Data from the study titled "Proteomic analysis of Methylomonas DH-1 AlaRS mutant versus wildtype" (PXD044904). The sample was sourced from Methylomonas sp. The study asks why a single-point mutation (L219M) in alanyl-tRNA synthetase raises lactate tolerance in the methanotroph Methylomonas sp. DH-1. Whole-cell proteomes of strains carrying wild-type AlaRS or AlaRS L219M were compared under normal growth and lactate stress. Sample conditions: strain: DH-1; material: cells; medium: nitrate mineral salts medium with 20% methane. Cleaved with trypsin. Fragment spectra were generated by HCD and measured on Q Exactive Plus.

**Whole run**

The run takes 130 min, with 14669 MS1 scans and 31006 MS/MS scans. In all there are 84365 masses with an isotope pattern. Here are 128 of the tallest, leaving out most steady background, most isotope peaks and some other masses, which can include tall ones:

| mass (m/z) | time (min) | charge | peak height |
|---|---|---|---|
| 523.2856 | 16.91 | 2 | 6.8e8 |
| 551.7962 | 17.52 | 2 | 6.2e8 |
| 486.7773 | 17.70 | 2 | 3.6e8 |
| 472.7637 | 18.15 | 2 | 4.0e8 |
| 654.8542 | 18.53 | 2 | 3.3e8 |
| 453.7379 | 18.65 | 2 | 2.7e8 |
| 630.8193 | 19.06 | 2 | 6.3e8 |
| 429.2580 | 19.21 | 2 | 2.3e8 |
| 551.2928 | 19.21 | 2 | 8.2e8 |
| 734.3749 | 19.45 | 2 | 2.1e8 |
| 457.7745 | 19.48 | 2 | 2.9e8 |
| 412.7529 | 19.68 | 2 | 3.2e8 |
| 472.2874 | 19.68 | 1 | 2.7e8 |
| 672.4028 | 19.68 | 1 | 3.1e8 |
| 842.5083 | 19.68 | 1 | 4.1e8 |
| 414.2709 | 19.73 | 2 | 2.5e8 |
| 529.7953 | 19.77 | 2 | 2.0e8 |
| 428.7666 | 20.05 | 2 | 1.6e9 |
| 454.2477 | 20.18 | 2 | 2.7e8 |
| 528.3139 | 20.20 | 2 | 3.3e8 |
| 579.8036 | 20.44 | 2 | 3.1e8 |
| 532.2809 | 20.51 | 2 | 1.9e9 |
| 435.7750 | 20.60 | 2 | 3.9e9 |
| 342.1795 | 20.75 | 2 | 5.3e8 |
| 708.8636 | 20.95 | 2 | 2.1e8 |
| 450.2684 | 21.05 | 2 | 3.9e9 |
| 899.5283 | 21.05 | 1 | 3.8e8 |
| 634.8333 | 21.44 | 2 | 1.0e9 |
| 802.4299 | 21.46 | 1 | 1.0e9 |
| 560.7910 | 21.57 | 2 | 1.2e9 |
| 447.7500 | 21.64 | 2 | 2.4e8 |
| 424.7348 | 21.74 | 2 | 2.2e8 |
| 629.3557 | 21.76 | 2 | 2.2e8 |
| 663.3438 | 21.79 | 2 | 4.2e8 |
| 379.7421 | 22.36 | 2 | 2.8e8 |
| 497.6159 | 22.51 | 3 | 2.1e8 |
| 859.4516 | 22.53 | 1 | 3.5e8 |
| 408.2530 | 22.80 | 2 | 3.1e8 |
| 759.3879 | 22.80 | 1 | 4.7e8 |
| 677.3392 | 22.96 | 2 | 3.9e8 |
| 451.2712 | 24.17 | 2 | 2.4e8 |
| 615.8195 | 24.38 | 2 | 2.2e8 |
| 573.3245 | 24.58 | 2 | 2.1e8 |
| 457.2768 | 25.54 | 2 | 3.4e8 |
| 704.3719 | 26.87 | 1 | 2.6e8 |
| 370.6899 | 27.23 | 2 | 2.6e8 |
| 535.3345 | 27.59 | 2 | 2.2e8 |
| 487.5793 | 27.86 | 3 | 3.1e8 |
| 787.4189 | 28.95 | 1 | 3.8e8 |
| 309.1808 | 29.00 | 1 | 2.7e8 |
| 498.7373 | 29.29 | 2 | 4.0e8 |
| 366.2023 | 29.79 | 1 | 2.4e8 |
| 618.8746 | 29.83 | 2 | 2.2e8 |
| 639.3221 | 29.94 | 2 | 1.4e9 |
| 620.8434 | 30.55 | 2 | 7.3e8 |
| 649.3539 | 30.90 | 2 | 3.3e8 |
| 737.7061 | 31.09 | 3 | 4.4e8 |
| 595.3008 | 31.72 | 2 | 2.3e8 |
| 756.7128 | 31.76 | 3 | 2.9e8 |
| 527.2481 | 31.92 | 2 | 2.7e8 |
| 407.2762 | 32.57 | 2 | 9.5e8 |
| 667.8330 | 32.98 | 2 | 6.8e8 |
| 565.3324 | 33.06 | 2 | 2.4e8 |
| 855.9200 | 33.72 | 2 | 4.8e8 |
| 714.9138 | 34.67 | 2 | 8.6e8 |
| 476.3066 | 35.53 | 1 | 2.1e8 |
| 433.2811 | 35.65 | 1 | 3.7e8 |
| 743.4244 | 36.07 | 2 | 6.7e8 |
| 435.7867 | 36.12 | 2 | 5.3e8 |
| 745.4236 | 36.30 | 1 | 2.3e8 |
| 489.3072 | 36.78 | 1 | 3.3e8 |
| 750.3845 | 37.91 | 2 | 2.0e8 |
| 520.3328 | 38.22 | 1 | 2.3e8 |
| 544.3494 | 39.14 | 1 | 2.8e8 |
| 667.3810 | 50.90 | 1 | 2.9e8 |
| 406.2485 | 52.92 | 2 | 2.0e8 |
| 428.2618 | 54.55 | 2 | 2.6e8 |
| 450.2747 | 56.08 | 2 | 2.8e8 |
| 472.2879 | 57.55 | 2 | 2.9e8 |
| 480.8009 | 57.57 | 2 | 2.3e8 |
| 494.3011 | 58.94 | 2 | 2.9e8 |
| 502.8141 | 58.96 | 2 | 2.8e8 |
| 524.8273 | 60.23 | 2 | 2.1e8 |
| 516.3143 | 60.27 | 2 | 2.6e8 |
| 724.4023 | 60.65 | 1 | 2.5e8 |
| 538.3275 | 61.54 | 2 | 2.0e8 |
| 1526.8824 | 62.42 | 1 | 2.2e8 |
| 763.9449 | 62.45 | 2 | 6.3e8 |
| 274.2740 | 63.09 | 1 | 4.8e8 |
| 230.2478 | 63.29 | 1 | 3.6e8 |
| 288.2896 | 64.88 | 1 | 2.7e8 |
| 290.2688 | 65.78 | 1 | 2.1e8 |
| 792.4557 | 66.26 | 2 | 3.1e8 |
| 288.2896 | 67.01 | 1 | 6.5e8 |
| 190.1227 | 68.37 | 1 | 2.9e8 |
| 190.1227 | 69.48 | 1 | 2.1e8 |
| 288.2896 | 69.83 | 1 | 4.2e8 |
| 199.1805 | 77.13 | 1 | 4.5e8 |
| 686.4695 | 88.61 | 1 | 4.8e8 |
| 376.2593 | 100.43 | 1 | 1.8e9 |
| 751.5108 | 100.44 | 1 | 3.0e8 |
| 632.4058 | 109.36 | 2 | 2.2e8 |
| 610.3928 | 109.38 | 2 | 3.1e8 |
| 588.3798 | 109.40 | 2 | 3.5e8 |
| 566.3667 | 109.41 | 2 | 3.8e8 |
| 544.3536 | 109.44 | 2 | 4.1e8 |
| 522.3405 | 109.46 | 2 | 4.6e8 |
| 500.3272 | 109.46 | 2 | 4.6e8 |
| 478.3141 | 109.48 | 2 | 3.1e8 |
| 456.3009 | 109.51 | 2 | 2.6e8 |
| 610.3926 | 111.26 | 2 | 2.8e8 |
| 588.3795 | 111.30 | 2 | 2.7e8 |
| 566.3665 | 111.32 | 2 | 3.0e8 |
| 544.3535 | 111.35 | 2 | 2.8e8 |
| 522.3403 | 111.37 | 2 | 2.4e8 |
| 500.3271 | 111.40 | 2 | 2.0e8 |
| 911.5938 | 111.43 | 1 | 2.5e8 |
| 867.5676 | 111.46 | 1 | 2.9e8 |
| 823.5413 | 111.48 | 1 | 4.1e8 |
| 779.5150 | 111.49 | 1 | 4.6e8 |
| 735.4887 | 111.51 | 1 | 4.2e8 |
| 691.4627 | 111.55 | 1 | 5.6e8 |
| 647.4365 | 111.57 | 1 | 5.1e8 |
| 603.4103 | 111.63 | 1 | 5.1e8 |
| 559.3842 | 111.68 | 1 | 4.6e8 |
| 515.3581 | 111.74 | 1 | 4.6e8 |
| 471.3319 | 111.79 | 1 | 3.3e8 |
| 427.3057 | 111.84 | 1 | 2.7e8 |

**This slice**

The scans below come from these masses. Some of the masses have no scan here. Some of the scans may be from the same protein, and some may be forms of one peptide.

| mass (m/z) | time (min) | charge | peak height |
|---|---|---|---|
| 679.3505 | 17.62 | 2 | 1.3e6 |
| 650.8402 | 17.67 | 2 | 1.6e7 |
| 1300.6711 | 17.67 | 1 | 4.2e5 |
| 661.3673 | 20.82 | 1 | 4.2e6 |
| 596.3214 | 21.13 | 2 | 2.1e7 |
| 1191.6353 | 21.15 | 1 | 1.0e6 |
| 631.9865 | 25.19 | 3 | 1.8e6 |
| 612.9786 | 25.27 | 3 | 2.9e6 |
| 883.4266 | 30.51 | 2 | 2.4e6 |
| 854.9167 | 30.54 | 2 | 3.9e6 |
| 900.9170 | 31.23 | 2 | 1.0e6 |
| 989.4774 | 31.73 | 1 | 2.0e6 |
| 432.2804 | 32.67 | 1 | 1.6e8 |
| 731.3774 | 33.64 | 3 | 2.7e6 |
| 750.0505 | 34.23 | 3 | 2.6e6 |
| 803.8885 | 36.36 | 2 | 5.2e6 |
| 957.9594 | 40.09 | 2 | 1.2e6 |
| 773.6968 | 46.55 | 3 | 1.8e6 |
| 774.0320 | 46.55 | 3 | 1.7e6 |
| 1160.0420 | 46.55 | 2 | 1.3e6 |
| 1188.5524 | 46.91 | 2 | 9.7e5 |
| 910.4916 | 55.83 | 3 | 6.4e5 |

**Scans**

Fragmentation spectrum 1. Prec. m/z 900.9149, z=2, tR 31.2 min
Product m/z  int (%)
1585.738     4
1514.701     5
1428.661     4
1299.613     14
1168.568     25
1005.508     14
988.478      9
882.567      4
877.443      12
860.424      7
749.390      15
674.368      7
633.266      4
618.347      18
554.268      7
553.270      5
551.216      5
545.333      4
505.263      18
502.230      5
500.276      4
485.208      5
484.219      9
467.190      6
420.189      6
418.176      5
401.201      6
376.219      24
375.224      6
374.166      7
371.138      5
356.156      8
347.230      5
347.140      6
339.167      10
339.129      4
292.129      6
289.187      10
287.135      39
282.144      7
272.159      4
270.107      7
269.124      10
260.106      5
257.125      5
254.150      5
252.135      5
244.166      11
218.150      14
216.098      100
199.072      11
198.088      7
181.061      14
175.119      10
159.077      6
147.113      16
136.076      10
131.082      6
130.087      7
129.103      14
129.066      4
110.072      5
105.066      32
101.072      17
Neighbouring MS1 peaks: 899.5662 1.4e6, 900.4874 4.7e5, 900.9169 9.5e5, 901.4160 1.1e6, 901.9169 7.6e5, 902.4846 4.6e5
Proposed sequence: SQASQMYQQMLESAAK
Match probability: 99%
Source protein: Ancillary SecYEG translocon subunit (A1507_16565, A0A177N6T3, Methylomonas koyamae)
Explained peaks: 147.113: y1, 218.150: y2, 289.187: y3, 376.219: y4, 505.263: y5, 618.347: y6, 749.390: y7, 877.443: y8, 1005.508: y9, 1168.568: y10, 1299.613: y11, 1514.701: y13, 1585.738: y14, 216.098: b2, 287.135: b3, 374.166: b4, 502.230: b5, 633.266: b6, 129.103: y1-H2O, 130.087: y1-NH3, 272.159: y3-NH3, 860.424: y8-NH3, 988.478: y9-NH3, 198.088: b2-H2O, 199.072: b2-NH3, 269.124: b3-H2O, 270.107: b3-NH3, 356.156: b4-H2O, 484.219: b5-H2O, 131.082: int. AS-CO, 159.077: int. AS, 257.125: int. QQ, 260.106: int. QM, 292.129: int. YQ, 347.140: int. SQM, 401.201: int. LESA, 418.176: int. ASQM, 420.189: int. YQQ, 101.072: imm Q, 136.076: imm Y

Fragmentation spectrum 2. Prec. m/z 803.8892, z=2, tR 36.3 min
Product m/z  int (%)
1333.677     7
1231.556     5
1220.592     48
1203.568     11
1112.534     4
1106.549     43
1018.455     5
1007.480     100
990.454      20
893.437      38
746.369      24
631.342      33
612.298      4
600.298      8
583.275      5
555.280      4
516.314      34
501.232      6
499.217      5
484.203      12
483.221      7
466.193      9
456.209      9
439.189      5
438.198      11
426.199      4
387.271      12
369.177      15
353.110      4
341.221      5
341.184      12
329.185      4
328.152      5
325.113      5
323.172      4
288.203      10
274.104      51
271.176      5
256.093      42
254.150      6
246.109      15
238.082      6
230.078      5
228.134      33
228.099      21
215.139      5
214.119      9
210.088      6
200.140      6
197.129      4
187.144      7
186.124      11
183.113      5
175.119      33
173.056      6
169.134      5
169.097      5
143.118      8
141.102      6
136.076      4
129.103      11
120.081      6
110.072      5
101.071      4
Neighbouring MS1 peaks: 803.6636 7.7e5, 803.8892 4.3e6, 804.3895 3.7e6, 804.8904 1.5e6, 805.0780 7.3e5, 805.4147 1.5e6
Proposed sequence: DGTLNVNFDDEVIR
Match probability: 99%
Source protein: NAD(P) transhydrogenase subunit alpha (pntA, A0A177P210, Methylomonas koyamae)
Explained peaks: 175.119: y1, 288.203: y2, 387.271: y3, 516.314: y4, 631.342: y5, 746.369: y6, 893.437: y7, 1007.480: y8, 1106.549: y9, 1220.592: y10, 1333.677: y11, 173.056: b2, 274.104: b3, 501.232: b5, 600.298: b6, 271.176: y2-NH3, 990.454: y8-NH3, 1203.568: y10-NH3, 256.093: b3-H2O, 369.177: b4-H2O, 483.221: b5-H2O, 484.203: b5-NH3, 583.275: b6-NH3, 246.109: a3, 186.124: int. NV-CO, 187.144: int. TL-CO, 197.129: int. TL-H2O, 200.140: int. LN-CO, 214.119: int. NV, 215.139: int. TL, 228.134: int. LN, 329.185: int. TLN, 120.081: imm F

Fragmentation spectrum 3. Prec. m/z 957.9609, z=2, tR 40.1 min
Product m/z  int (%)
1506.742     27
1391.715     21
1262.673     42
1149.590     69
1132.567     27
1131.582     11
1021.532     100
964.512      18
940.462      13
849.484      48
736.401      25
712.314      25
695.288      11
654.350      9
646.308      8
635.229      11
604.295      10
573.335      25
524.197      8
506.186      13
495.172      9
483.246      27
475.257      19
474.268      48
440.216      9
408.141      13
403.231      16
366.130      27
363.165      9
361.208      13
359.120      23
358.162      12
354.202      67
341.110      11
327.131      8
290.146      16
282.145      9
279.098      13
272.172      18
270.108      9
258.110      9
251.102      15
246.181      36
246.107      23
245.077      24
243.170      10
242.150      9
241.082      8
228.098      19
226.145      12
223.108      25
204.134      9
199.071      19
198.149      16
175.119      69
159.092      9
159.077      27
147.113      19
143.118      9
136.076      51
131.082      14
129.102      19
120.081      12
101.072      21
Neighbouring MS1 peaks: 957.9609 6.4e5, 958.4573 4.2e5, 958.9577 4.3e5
Proposed sequence: SASYDELQGDLYVALDR
Match probability: 99%
Source protein: Ancillary SecYEG translocon subunit (A1507_16565, A0A177N6T3, Methylomonas koyamae)
Explained peaks: 175.119: y1, 290.146: y2, 403.231: y3, 474.268: y4, 573.335: y5, 736.401: y6, 849.484: y7, 964.512: y8, 1021.532: y9, 1149.590: y10, 1262.673: y11, 1391.715: y12, 1506.742: y13, 159.077: b2, 246.107: b3, 524.197: b5, 1131.582: y10-H2O, 1132.567: y10-NH3, 228.098: b3-H2O, 506.186: b5-H2O, 635.229: b6-H2O, 131.082: a2, 223.108: int. SY-CO, 242.150: int. LQ, 245.077: int. DE, 251.102: int. SY, 279.098: int. YD, 358.162: int. DEL, 366.130: int. SYD, 408.141: int. YDE, 495.172: int. SYDE, 101.072: imm Q, 136.076: imm Y

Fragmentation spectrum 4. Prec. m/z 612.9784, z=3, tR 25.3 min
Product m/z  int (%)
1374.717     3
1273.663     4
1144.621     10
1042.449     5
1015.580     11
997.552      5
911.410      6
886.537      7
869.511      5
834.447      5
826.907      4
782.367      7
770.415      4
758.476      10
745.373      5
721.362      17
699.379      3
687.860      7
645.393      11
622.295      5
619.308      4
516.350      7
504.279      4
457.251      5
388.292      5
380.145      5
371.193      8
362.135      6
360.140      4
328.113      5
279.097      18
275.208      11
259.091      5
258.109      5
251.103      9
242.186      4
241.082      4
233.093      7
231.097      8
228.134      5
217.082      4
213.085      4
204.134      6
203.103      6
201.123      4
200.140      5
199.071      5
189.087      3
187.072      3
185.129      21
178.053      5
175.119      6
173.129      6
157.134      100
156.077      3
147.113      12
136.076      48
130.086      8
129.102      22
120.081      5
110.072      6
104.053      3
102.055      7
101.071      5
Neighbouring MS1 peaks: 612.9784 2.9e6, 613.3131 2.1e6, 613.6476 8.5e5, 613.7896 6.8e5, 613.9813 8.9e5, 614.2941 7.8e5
Proposed sequence: AIYDTEEEQLEQLKK
Match probability: 99%
Source protein: Ancillary SecYEG translocon subunit (A1507_16565, A0A177N6T3, Methylomonas koyamae)
Explained peaks: 147.113: y1, 275.208: y2, 388.292: y3, 516.350: y4, 645.393: y5, 758.476: y6, 886.537: y7, 1015.580: y8, 1144.621: y9, 1273.663: y10, 1374.717: y11, 687.860: y11++, 745.373: y12++, 826.907: y13++, 185.129: b2, 129.102: y1-H2O, 130.086: y1-NH3, 869.511: y7-NH3, 157.134: a2, 189.087: int. DT-CO, 199.071: int. DT-H2O, 203.103: int. TE-CO, 213.085: int. TE-H2O, 217.082: int. DT, 231.097: int. TE, 241.082: int. EE-H2O, 242.186: int. LK, 251.103: int. YD-CO, 258.109: int. EQ, 259.091: int. EE, 279.097: int. YD, 360.140: int. TEE, 362.135: int. YDT-H2O, 371.193: int. EQL, 380.145: int. YDT, 101.071: imm Q, 102.055: imm E, 136.076: imm Y

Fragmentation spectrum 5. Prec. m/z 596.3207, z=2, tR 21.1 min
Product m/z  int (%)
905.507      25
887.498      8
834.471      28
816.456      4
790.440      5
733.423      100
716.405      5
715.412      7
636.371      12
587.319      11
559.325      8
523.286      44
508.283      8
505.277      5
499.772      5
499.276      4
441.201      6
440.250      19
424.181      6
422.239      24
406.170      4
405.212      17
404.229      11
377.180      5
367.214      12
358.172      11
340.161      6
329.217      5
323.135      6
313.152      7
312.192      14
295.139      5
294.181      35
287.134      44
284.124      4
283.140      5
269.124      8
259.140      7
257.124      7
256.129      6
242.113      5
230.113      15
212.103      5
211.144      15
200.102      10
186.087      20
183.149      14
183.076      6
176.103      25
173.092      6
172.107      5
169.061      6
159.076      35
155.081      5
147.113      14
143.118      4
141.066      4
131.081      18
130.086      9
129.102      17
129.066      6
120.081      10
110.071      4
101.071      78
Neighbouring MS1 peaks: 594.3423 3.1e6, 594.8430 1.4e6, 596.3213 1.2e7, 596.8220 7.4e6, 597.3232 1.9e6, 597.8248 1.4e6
Proposed sequence: TGQATPLTQFK
Match probability: 99%
Source protein: Ancillary SecYEG translocon subunit (A1507_16565, A0A177N6T3, Methylomonas koyamae)
Explained peaks: 147.113: y1, 294.181: y2, 422.239: y3, 523.286: y4, 636.371: y5, 733.423: y6, 367.214: y6++, 834.471: y7, 905.507: y8, 159.076: b2, 287.134: b3, 358.172: b4, 129.102: y1-H2O, 130.086: y1-NH3, 404.229: y3-H2O, 405.212: y3-NH3, 505.277: y4-H2O, 715.412: y6-H2O, 816.456: y7-H2O, 887.498: y8-H2O, 508.283: y9-H2O++, 141.066: b2-H2O, 269.124: b3-H2O, 340.161: b4-H2O, 131.081: a2, 259.140: a3, 587.319: parent-H2O++, 155.081: int. AT-H2O, 172.107: int. QA-CO, 173.092: int. AT, 183.149: int. PL-CO, 186.087: int. GQ, 200.102: int. QA, 211.144: int. PL, 212.103: int. TQ-H2O, 230.113: int. TQ, 257.124: int. GQA, 312.192: int. TPL, 377.180: int. TQF, 440.250: int. PLTQ, 101.071: imm Q, 120.081: imm F

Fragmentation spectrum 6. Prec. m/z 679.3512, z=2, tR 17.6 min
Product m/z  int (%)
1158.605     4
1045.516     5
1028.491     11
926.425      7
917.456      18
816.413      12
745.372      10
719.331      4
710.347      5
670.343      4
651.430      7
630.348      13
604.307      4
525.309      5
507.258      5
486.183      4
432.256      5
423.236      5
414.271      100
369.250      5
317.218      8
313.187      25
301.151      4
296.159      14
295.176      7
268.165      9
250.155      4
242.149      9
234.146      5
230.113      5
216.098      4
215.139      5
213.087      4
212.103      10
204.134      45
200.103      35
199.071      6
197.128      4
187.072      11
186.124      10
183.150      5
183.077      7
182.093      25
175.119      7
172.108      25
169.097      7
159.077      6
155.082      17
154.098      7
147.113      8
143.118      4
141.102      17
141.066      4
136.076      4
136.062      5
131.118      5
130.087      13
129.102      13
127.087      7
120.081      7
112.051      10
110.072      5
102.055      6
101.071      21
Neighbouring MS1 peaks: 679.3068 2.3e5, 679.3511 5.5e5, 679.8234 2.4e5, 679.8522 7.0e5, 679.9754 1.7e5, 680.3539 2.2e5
Proposed sequence: unknown

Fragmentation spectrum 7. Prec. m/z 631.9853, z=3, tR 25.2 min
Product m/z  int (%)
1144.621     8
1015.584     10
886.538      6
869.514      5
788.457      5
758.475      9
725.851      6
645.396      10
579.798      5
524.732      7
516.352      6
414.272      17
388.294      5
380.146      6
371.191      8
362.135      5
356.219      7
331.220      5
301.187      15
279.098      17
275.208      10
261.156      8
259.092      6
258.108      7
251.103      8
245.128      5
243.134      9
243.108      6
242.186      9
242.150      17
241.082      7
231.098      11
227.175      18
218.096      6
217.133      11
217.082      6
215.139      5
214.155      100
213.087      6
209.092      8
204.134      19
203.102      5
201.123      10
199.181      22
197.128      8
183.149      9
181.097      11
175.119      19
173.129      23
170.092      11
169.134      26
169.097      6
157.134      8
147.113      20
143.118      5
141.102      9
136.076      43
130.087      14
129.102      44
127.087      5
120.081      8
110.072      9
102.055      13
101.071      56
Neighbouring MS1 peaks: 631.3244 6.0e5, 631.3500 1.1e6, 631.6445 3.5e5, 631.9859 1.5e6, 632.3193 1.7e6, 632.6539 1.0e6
Compared with scan 4, the neutral mass is about 57.02 Da heavier. The peaks in common include that scan's y2, y3, y4, y5, y6, y7, y8 and y9. Shifted by that mass: that scan's b2 to 242.150.
Proposed sequence: (cam)-AIYDTEEEQLEQLKK
Match probability: 70%
Source protein: Ancillary SecYEG translocon subunit (A1507_16565, A0A177N6T3, Methylomonas koyamae), if the peptide is right
Explained peaks: 147.113: y1, 275.208: y2, 388.294: y3, 516.352: y4, 645.396: y5, 758.475: y6, 886.538: y7, 1015.584: y8, 1144.621: y9, 242.150: b2, 129.102: y1-H2O, 130.087: y1-NH3, 869.514: y7-NH3, 101.071: a1, 214.155: a2, 362.135: int. YDT-H2O, 371.191: int. EQL, 380.146: int. YDT, 102.055: imm E, 136.076: imm Y

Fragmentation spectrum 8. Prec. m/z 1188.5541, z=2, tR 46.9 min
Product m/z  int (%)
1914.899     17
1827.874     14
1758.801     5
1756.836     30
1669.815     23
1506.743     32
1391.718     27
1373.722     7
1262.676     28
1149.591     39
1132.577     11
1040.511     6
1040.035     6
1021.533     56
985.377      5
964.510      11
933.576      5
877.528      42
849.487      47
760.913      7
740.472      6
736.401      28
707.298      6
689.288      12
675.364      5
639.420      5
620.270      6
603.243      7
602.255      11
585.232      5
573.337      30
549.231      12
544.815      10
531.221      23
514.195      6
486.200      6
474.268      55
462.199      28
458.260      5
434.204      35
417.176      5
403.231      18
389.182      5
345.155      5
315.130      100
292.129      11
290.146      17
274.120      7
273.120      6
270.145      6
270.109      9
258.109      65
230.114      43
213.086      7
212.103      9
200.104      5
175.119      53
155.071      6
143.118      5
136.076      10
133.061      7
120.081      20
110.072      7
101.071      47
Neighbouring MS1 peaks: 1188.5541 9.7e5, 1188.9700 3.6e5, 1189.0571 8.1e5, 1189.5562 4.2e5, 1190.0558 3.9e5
Compared with scan 3, this peptide measures about 461.19 Da heavier. Recurring here: that scan's y6, y7, y8, y9, y10, y11, y12 and y13. Shifted by that mass: that scan's b2 to 620.270 (b6 here), b3 to 707.298 (b7 here).
Proposed sequence: (cam)-AEGFSASYDELQGDLYVALDR
Match probability: 65%
Could also be: AE(cam)GFSASYDELQGDLYVALDR 5%
Too few site-determining ions to place the modification firmly.
Source protein: Ancillary SecYEG translocon subunit (A1507_16565, A0A177N6T3, Methylomonas koyamae), if the peptide is right
Explained peaks under the best match: 175.119: y1, 290.146: y2, 403.231: y3, 474.268: y4, 573.337: y5, 736.401: y6, 849.487: y7, 964.510: y8, 1021.533: y9, 1149.591: y10, 1262.676: y11, 1391.718: y12, 1506.743: y13, 1669.815: y14, 1756.836: y15, 1827.874: y16, 1914.899: y17, 258.109: b2, 315.130: b3, 462.199: b4, 549.231: b5, 620.270: b6, 707.298: b7, 273.120: y2-NH3, 531.221: b5-H2O, 602.255: b6-H2O, 689.288: b7-H2O, 101.071: a1, 230.114: a2, 434.204: a4, 274.120: int. GFS-H2O, 292.129: int. GFS, 120.081: imm F, 136.076: imm Y

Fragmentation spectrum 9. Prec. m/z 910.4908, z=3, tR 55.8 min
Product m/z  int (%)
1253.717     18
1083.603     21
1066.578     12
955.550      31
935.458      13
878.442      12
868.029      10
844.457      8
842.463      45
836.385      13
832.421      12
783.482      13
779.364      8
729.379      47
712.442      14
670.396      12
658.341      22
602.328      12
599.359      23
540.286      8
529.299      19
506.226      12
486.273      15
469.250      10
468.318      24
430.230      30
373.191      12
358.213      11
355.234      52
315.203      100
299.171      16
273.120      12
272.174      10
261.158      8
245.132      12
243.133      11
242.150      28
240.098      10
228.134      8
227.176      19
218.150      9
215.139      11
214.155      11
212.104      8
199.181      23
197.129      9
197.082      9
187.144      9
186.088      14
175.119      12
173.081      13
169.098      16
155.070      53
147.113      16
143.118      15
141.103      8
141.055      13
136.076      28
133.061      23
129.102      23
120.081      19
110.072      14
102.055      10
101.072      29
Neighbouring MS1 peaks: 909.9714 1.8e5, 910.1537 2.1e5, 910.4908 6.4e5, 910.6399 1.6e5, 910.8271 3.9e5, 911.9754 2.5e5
Proposed sequence: LIQLMLASGQYEQGLQLIAEVDPAK at M+1
Match probability: 98%
Source protein: Ancillary SecYEG translocon subunit (A1507_16565, A0A177N6T3, Methylomonas koyamae)
Explained peaks: 147.113: y1, 218.150: y2, 315.203: y3, 430.230: y4, 529.299: y5, 658.341: y6, 729.379: y7, 842.463: y8, 955.550: y9, 1083.603: y10, 1253.717: y12, 227.176: b2, 355.234: b3, 468.318: b4, 599.359: b5, 712.442: b6, 783.482: b7, 129.102: y1-H2O, 1066.578: y10-NH3, 199.181: a2, 141.103: int. PA-CO, 169.098: int. PA, 186.088: int. GQ, 214.155: int. IQ-CO, 242.150: int. IQ, 245.132: int. LM, 273.120: int. SGQ, 299.171: int. QGL, 373.191: int. QLM, 486.273: int. IQLM, 101.072: imm Q, 102.055: imm E, 136.076: imm Y

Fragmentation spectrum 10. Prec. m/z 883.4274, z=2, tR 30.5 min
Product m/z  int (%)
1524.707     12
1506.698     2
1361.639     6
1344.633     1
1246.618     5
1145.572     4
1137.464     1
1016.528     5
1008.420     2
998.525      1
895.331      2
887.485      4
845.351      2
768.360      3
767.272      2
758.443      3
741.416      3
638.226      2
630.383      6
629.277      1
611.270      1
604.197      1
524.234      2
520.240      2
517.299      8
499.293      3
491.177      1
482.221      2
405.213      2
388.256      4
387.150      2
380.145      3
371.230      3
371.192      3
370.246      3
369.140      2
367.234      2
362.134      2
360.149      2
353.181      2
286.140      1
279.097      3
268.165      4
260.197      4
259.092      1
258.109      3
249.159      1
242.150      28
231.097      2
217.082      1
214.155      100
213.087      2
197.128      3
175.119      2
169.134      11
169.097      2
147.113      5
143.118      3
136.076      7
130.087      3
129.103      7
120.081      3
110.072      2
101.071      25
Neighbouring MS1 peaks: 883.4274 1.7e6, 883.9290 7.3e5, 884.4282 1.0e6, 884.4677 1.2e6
Proposed sequence: (cam)-AIYDTEEEQLEQLK
Match probability: 60%
Source protein: Ancillary SecYEG translocon subunit (A1507_16565, A0A177N6T3, Methylomonas koyamae), if the peptide is right
Explained peaks: 147.113: y1, 260.197: y2, 388.256: y3, 517.299: y4, 630.383: y5, 758.443: y6, 887.485: y7, 1016.528: y8, 1145.572: y9, 1246.618: y10, 1361.639: y11, 1524.707: y12, 242.150: b2, 405.213: b3, 520.240: b4, 1008.420: b8, 129.103: y1-H2O, 130.087: y1-NH3, 370.246: y3-H2O, 371.230: y3-NH3, 499.293: y4-H2O, 741.416: y6-NH3, 998.525: y8-H2O, 1506.698: y12-H2O, 101.071: a1, 214.155: a2, 213.087: int. TE-H2O, 217.082: int. DT, 231.097: int. TE, 258.109: int. EQ, 259.092: int. EE, 279.097: int. YD, 353.181: int. EQL-H2O, 362.134: int. YDT-H2O, 369.140: int. EEQ-H2O, 371.192: int. EQL, 380.145: int. YDT, 387.150: int. EEQ, 136.076: imm Y

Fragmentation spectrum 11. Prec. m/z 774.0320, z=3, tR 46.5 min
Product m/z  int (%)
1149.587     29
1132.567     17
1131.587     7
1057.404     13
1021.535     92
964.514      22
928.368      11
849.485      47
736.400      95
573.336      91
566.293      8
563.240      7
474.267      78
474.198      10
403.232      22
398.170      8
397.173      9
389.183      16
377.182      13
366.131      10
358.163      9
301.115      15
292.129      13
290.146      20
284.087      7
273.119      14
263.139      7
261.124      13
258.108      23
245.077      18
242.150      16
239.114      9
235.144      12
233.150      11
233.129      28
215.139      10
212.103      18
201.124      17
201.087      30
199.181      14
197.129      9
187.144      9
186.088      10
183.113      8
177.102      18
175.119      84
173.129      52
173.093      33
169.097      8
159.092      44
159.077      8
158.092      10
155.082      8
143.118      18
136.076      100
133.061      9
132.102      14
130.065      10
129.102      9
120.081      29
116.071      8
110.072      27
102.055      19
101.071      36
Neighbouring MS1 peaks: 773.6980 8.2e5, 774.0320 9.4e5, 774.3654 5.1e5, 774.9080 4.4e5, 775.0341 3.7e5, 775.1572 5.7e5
Proposed sequence: AEGFSASYDELQGDLYVALDR at M+1
Match probability: 99%
Source protein: Ancillary SecYEG translocon subunit (A1507_16565, A0A177N6T3, Methylomonas koyamae)
Explained peaks: 175.119: y1, 290.146: y2, 403.232: y3, 474.267: y4, 573.336: y5, 736.400: y6, 849.485: y7, 964.514: y8, 1021.535: y9, 1149.587: y10, 201.087: b2, 258.108: b3, 563.240: b6, 928.368: b9, 1057.404: b10, 158.092: y1-NH3, 273.119: y2-NH3, 1131.587: y10-H2O, 1132.567: y10-NH3, 566.293: y10-H2O++, 474.198: b5-H2O, 173.093: a2, 159.077: int. SA, 186.088: int. QG, 235.144: int. YV-CO, 242.150: int. LQ, 245.077: int. DE, 263.139: int. YV, 292.129: int. GFS, 301.115: int. QGD, 358.163: int. DEL, 366.131: int. SYD, 101.071: imm Q, 102.055: imm E, 120.081: imm F, 136.076: imm Y

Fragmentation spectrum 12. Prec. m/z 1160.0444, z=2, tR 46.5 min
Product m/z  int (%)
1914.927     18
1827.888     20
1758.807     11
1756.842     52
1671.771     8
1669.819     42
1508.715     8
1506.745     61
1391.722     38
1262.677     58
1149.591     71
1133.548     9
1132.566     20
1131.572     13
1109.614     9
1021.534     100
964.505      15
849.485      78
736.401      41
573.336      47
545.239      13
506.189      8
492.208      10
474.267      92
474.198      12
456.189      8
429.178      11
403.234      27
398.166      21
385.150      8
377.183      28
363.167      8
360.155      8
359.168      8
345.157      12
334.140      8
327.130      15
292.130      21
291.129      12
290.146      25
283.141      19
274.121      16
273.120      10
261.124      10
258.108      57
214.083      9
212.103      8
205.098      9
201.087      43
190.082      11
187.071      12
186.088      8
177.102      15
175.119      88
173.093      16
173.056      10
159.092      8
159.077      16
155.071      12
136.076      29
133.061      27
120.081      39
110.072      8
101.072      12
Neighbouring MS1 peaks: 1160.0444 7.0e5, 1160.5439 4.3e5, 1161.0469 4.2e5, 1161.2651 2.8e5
Against scan 3, this peptide measures about 404.17 Da heavier. Shared peaks include that scan's y6, y7, y8, y9, y10, y11, y12 and y13.
Proposed sequence: AEGFSASYDELQGDLYVALDR
Match probability: 99%
Source protein: Ancillary SecYEG translocon subunit (A1507_16565, A0A177N6T3, Methylomonas koyamae)
Explained peaks: 175.119: y1, 290.146: y2, 403.234: y3, 474.267: y4, 573.336: y5, 736.401: y6, 849.485: y7, 964.505: y8, 1021.534: y9, 1149.591: y10, 1262.677: y11, 1391.722: y12, 1506.745: y13, 1669.819: y14, 1756.842: y15, 1827.888: y16, 1914.927: y17, 201.087: b2, 258.108: b3, 492.208: b5, 273.120: y2-NH3, 1131.572: y10-H2O, 1132.566: y10-NH3, 474.198: b5-H2O, 545.239: b6-H2O, 173.093: a2, 159.077: int. SA, 173.056: int. GD, 177.102: int. GF-CO, 186.088: int. QG, 187.071: int. EG, 205.098: int. GF, 274.121: int. GFS-H2O, 292.130: int. GFS, 334.140: int. EGF, 363.167: int. GFSA, 101.072: imm Q, 120.081: imm F, 136.076: imm Y

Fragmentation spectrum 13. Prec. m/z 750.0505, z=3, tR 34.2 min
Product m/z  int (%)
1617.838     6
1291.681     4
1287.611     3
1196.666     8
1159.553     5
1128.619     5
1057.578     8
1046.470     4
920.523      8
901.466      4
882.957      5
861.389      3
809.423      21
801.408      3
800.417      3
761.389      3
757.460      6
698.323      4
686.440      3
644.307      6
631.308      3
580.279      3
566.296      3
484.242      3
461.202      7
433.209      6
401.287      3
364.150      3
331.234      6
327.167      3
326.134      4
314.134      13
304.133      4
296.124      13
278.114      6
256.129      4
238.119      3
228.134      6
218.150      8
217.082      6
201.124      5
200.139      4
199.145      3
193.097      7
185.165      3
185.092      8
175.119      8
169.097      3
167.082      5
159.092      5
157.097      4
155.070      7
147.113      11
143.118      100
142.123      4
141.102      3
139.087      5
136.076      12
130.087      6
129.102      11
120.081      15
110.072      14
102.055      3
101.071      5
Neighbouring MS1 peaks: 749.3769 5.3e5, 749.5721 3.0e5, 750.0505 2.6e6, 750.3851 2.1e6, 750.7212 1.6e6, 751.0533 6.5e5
Proposed sequence: (cam)-LPSEFPGTAYAHYANLQLAK
Match probability: 70%
Source protein: Ancillary SecYEG translocon subunit (A1507_16565, A0A177N6T3, Methylomonas koyamae), if the peptide is right
Explained peaks: 147.113: y1, 218.150: y2, 331.234: y3, 757.460: y7, 920.523: y8, 1057.578: y9, 1128.619: y10, 1291.681: y11, 1617.838: y15, 809.423: y15++, 882.957: y16++, 484.242: b4, 631.308: b5, 129.102: y1-H2O, 130.087: y1-NH3, 200.139: y2-H2O, 201.124: y2-NH3, 800.417: y15-H2O++, 143.118: a1, 157.097: int. PS-CO, 167.082: int. PS-H2O, 185.092: int. PS, 217.082: int. SE, 228.134: int. NL, 238.119: int. PGT-H2O, 256.129: int. PGT, 296.124: int. PSE-H2O, 314.134: int. PSE, 327.167: int. PGTA, 364.150: int. SEF, 461.202: int. PSEF, 101.071: imm Q, 102.055: imm E, 110.072: imm H, 120.081: imm F, 136.076: imm Y

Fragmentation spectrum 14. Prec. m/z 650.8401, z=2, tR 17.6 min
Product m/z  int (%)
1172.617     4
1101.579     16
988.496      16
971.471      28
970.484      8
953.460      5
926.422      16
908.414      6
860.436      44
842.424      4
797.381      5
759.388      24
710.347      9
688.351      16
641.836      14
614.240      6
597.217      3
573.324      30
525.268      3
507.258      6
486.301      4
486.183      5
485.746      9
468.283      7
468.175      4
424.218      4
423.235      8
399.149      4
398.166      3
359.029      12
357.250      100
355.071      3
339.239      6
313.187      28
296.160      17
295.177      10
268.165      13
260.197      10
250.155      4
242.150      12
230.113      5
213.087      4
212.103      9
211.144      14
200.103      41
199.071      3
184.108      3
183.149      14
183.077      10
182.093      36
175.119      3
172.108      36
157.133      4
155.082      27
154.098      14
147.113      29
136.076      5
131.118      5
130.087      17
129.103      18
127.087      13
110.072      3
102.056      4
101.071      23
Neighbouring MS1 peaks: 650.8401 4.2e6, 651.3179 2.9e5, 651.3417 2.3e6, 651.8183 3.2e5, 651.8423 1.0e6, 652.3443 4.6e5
Proposed sequence: QAIQTADSEPLK
Match probability: 99%
Source protein: Ancillary SecYEG translocon subunit (A1507_16565, A0A177N6T3, Methylomonas koyamae)
Explained peaks: 147.113: y1, 260.197: y2, 357.250: y3, 573.324: y5, 688.351: y6, 759.388: y7, 860.436: y8, 988.496: y9, 1101.579: y10, 1172.617: y11, 200.103: b2, 313.187: b3, 129.103: y1-H2O, 130.087: y1-NH3, 339.239: y3-H2O, 468.283: y4-H2O, 842.424: y8-H2O, 970.484: y9-H2O, 971.471: y9-NH3, 485.746: y9-H2O++, 182.093: b2-H2O, 183.077: b2-NH3, 295.177: b3-H2O, 296.160: b3-NH3, 423.235: b4-H2O, 424.218: b4-NH3, 525.268: b5-NH3, 710.347: b7-H2O, 797.381: b8-H2O, 926.422: b9-H2O, 101.071: a1, 172.108: a2, 641.836: parent-H2O++, 183.149: int. PL-CO, 211.144: int. PL, 212.103: int. QT-H2O, 230.113: int. QT, 242.150: int. IQ, 102.056: imm E

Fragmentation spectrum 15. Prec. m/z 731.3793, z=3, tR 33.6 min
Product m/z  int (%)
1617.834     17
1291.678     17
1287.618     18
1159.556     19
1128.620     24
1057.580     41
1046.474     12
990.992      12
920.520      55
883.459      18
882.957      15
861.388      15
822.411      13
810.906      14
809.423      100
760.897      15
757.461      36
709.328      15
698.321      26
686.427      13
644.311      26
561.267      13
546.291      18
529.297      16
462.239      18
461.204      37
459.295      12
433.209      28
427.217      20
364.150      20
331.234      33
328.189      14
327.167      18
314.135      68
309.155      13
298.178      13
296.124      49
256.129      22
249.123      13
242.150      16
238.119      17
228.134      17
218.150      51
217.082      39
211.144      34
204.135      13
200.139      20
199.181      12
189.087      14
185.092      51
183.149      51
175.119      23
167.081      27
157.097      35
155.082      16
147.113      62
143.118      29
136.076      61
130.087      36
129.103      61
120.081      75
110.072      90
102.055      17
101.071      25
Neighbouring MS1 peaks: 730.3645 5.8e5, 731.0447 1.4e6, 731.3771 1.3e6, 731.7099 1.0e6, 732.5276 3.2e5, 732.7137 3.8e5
Proposed sequence: LPSEFPGTAYAHYANLQLAK at M+1
Match probability: 99%
Source protein: Ancillary SecYEG translocon subunit (A1507_16565, A0A177N6T3, Methylomonas koyamae)
Explained peaks: 147.113: y1, 218.150: y2, 331.234: y3, 459.295: y4, 686.427: y6, 757.461: y7, 920.520: y8, 1057.580: y9, 529.297: y9++, 1128.620: y10, 1291.678: y11, 760.897: y14++, 1617.834: y15, 809.423: y15++, 882.957: y16++, 990.992: y18++, 211.144: b2, 298.178: b3, 427.217: b4, 129.103: y1-H2O, 130.087: y1-NH3, 200.139: y2-H2O, 183.149: a2, 155.082: int. PG, 157.097: int. PS-CO, 167.081: int. PS-H2O, 185.092: int. PS, 189.087: int. SE-CO, 217.082: int. SE, 228.134: int. NL, 238.119: int. PGT-H2O, 242.150: int. LQ, 256.129: int. PGT, 296.124: int. PSE-H2O, 314.135: int. PSE, 327.167: int. PGTA, 364.150: int. SEF, 461.204: int. PSEF, 561.267: int. PGTAYA, 101.071: imm Q, 102.055: imm E, 110.072: imm H, 120.081: imm F, 136.076: imm Y, 883.459: y16++ M+1

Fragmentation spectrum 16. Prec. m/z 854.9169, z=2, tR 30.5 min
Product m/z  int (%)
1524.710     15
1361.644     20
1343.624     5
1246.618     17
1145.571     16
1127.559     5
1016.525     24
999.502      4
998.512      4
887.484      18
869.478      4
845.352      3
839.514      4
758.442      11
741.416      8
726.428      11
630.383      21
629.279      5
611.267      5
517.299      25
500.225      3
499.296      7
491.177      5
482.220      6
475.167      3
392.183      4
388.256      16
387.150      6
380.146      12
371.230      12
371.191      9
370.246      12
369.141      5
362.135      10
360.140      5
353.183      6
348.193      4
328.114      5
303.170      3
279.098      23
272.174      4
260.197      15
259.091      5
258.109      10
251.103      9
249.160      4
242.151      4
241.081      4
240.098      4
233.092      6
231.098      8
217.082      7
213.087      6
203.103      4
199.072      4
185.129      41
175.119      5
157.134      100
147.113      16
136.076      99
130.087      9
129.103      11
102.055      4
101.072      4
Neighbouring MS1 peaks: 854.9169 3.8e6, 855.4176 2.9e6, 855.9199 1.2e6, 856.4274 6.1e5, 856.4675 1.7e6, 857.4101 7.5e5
Compared with scan 4, the neutral mass is about 128.09 Da lighter. Recurring here: scan 4's b2 and y1. Shifted by that mass: scan 4's y3 to 260.197 (y2 here), y4 to 388.256 (y3 here), y5 to 517.299 (y4 here), y6 to 630.383 (y5 here), y7 to 758.442 (y6 here).
Proposed sequence: AIYDTEEEQLEQLK
Match probability: 99%
Source protein: Ancillary SecYEG translocon subunit (A1507_16565, A0A177N6T3, Methylomonas koyamae)
Explained peaks: 147.113: y1, 260.197: y2, 388.256: y3, 517.299: y4, 630.383: y5, 758.442: y6, 887.484: y7, 1016.525: y8, 1145.571: y9, 1246.618: y10, 1361.644: y11, 1524.710: y12, 185.129: b2, 348.193: b3, 129.103: y1-H2O, 130.087: y1-NH3, 370.246: y3-H2O, 371.230: y3-NH3, 741.416: y6-NH3, 869.478: y7-H2O, 998.512: y8-H2O, 999.502: y8-NH3, 1127.559: y9-H2O, 1343.624: y11-H2O, 157.134: a2, 199.072: int. DT-H2O, 203.103: int. TE-CO, 213.087: int. TE-H2O, 217.082: int. DT, 231.098: int. TE, 240.098: int. EQ-H2O, 241.081: int. EE-H2O, 242.151: int. QL, 251.103: int. YD-CO, 258.109: int. EQ, 259.091: int. EE, 279.098: int. YD, 353.183: int. EQL-H2O, 360.140: int. TEE, 362.135: int. YDT-H2O, 369.141: int. EEQ-H2O, 371.191: int. EQL, 380.146: int. YDT, 387.150: int. EEQ, 392.183: int. IYD, 475.167: int. DTEE, 101.072: imm Q, 102.055: imm E, 136.076: imm Y

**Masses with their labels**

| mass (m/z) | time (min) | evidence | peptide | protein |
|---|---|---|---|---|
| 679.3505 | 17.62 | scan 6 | no label | - |
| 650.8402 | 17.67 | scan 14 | QAIQTADSEPLK | Ancillary SecYEG translocon subunit (A0A177N6T3) |
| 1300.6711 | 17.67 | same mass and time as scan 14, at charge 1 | QAIQTADSEPLK | Ancillary SecYEG translocon subunit (A0A177N6T3) |
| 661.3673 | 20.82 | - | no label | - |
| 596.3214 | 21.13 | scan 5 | TGQATPLTQFK | Ancillary SecYEG translocon subunit (A0A177N6T3) |
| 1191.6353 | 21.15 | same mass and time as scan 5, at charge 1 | TGQATPLTQFK | Ancillary SecYEG translocon subunit (A0A177N6T3) |
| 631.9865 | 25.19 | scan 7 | (cam)-AIYDTEEEQLEQLKK (uncertain) | Ancillary SecYEG translocon subunit (A0A177N6T3), if the peptide is right |
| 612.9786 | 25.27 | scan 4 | AIYDTEEEQLEQLKK | Ancillary SecYEG translocon subunit (A0A177N6T3) |
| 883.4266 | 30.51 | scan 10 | (cam)-AIYDTEEEQLEQLK (uncertain) | Ancillary SecYEG translocon subunit (A0A177N6T3), if the peptide is right |
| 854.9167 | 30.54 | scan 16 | AIYDTEEEQLEQLK | Ancillary SecYEG translocon subunit (A0A177N6T3) |
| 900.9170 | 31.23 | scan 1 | SQASQMYQQMLESAAK | Ancillary SecYEG translocon subunit (A0A177N6T3) |
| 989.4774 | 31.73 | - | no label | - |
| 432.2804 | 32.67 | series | probably an ethoxylated polymer, one of a series 44.026 Da apart in neutral mass | - |
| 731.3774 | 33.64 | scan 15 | LPSEFPGTAYAHYANLQLAK at M+1 | Ancillary SecYEG translocon subunit (A0A177N6T3) |
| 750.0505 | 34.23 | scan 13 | (cam)-LPSEFPGTAYAHYANLQLAK (uncertain) | Ancillary SecYEG translocon subunit (A0A177N6T3), if the peptide is right |
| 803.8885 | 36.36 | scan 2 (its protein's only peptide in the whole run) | DGTLNVNFDDEVIR | pntA (rests on one peptide) |
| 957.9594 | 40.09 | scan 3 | SASYDELQGDLYVALDR | Ancillary SecYEG translocon subunit (A0A177N6T3) |
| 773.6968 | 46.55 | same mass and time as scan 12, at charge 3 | AEGFSASYDELQGDLYVALDR | Ancillary SecYEG translocon subunit (A0A177N6T3) |
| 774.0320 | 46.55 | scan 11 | AEGFSASYDELQGDLYVALDR at M+1 | Ancillary SecYEG translocon subunit (A0A177N6T3) |
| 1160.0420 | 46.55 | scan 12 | AEGFSASYDELQGDLYVALDR | Ancillary SecYEG translocon subunit (A0A177N6T3) |
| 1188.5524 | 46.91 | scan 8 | (cam)-AEGFSASYDELQGDLYVALDR (uncertain) | Ancillary SecYEG translocon subunit (A0A177N6T3), if the peptide is right |
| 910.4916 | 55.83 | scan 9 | LIQLMLASGQYEQGLQLIAEVDPAK at M+1 | Ancillary SecYEG translocon subunit (A0A177N6T3) |

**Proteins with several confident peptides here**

- Scans 1, 3, 4, 5, 9, 11, 12, 14, 15 and 16: 9 peptides of Ancillary SecYEG translocon subunit (A1507_16565, A0A177N6T3, Methylomonas koyamae). These scans cover residues 2-16, 51-66, 79-98, 115-126, 133-178 and 192-202 of its 217 residues. Scans 7, 8, 10 and 13 may belong here too.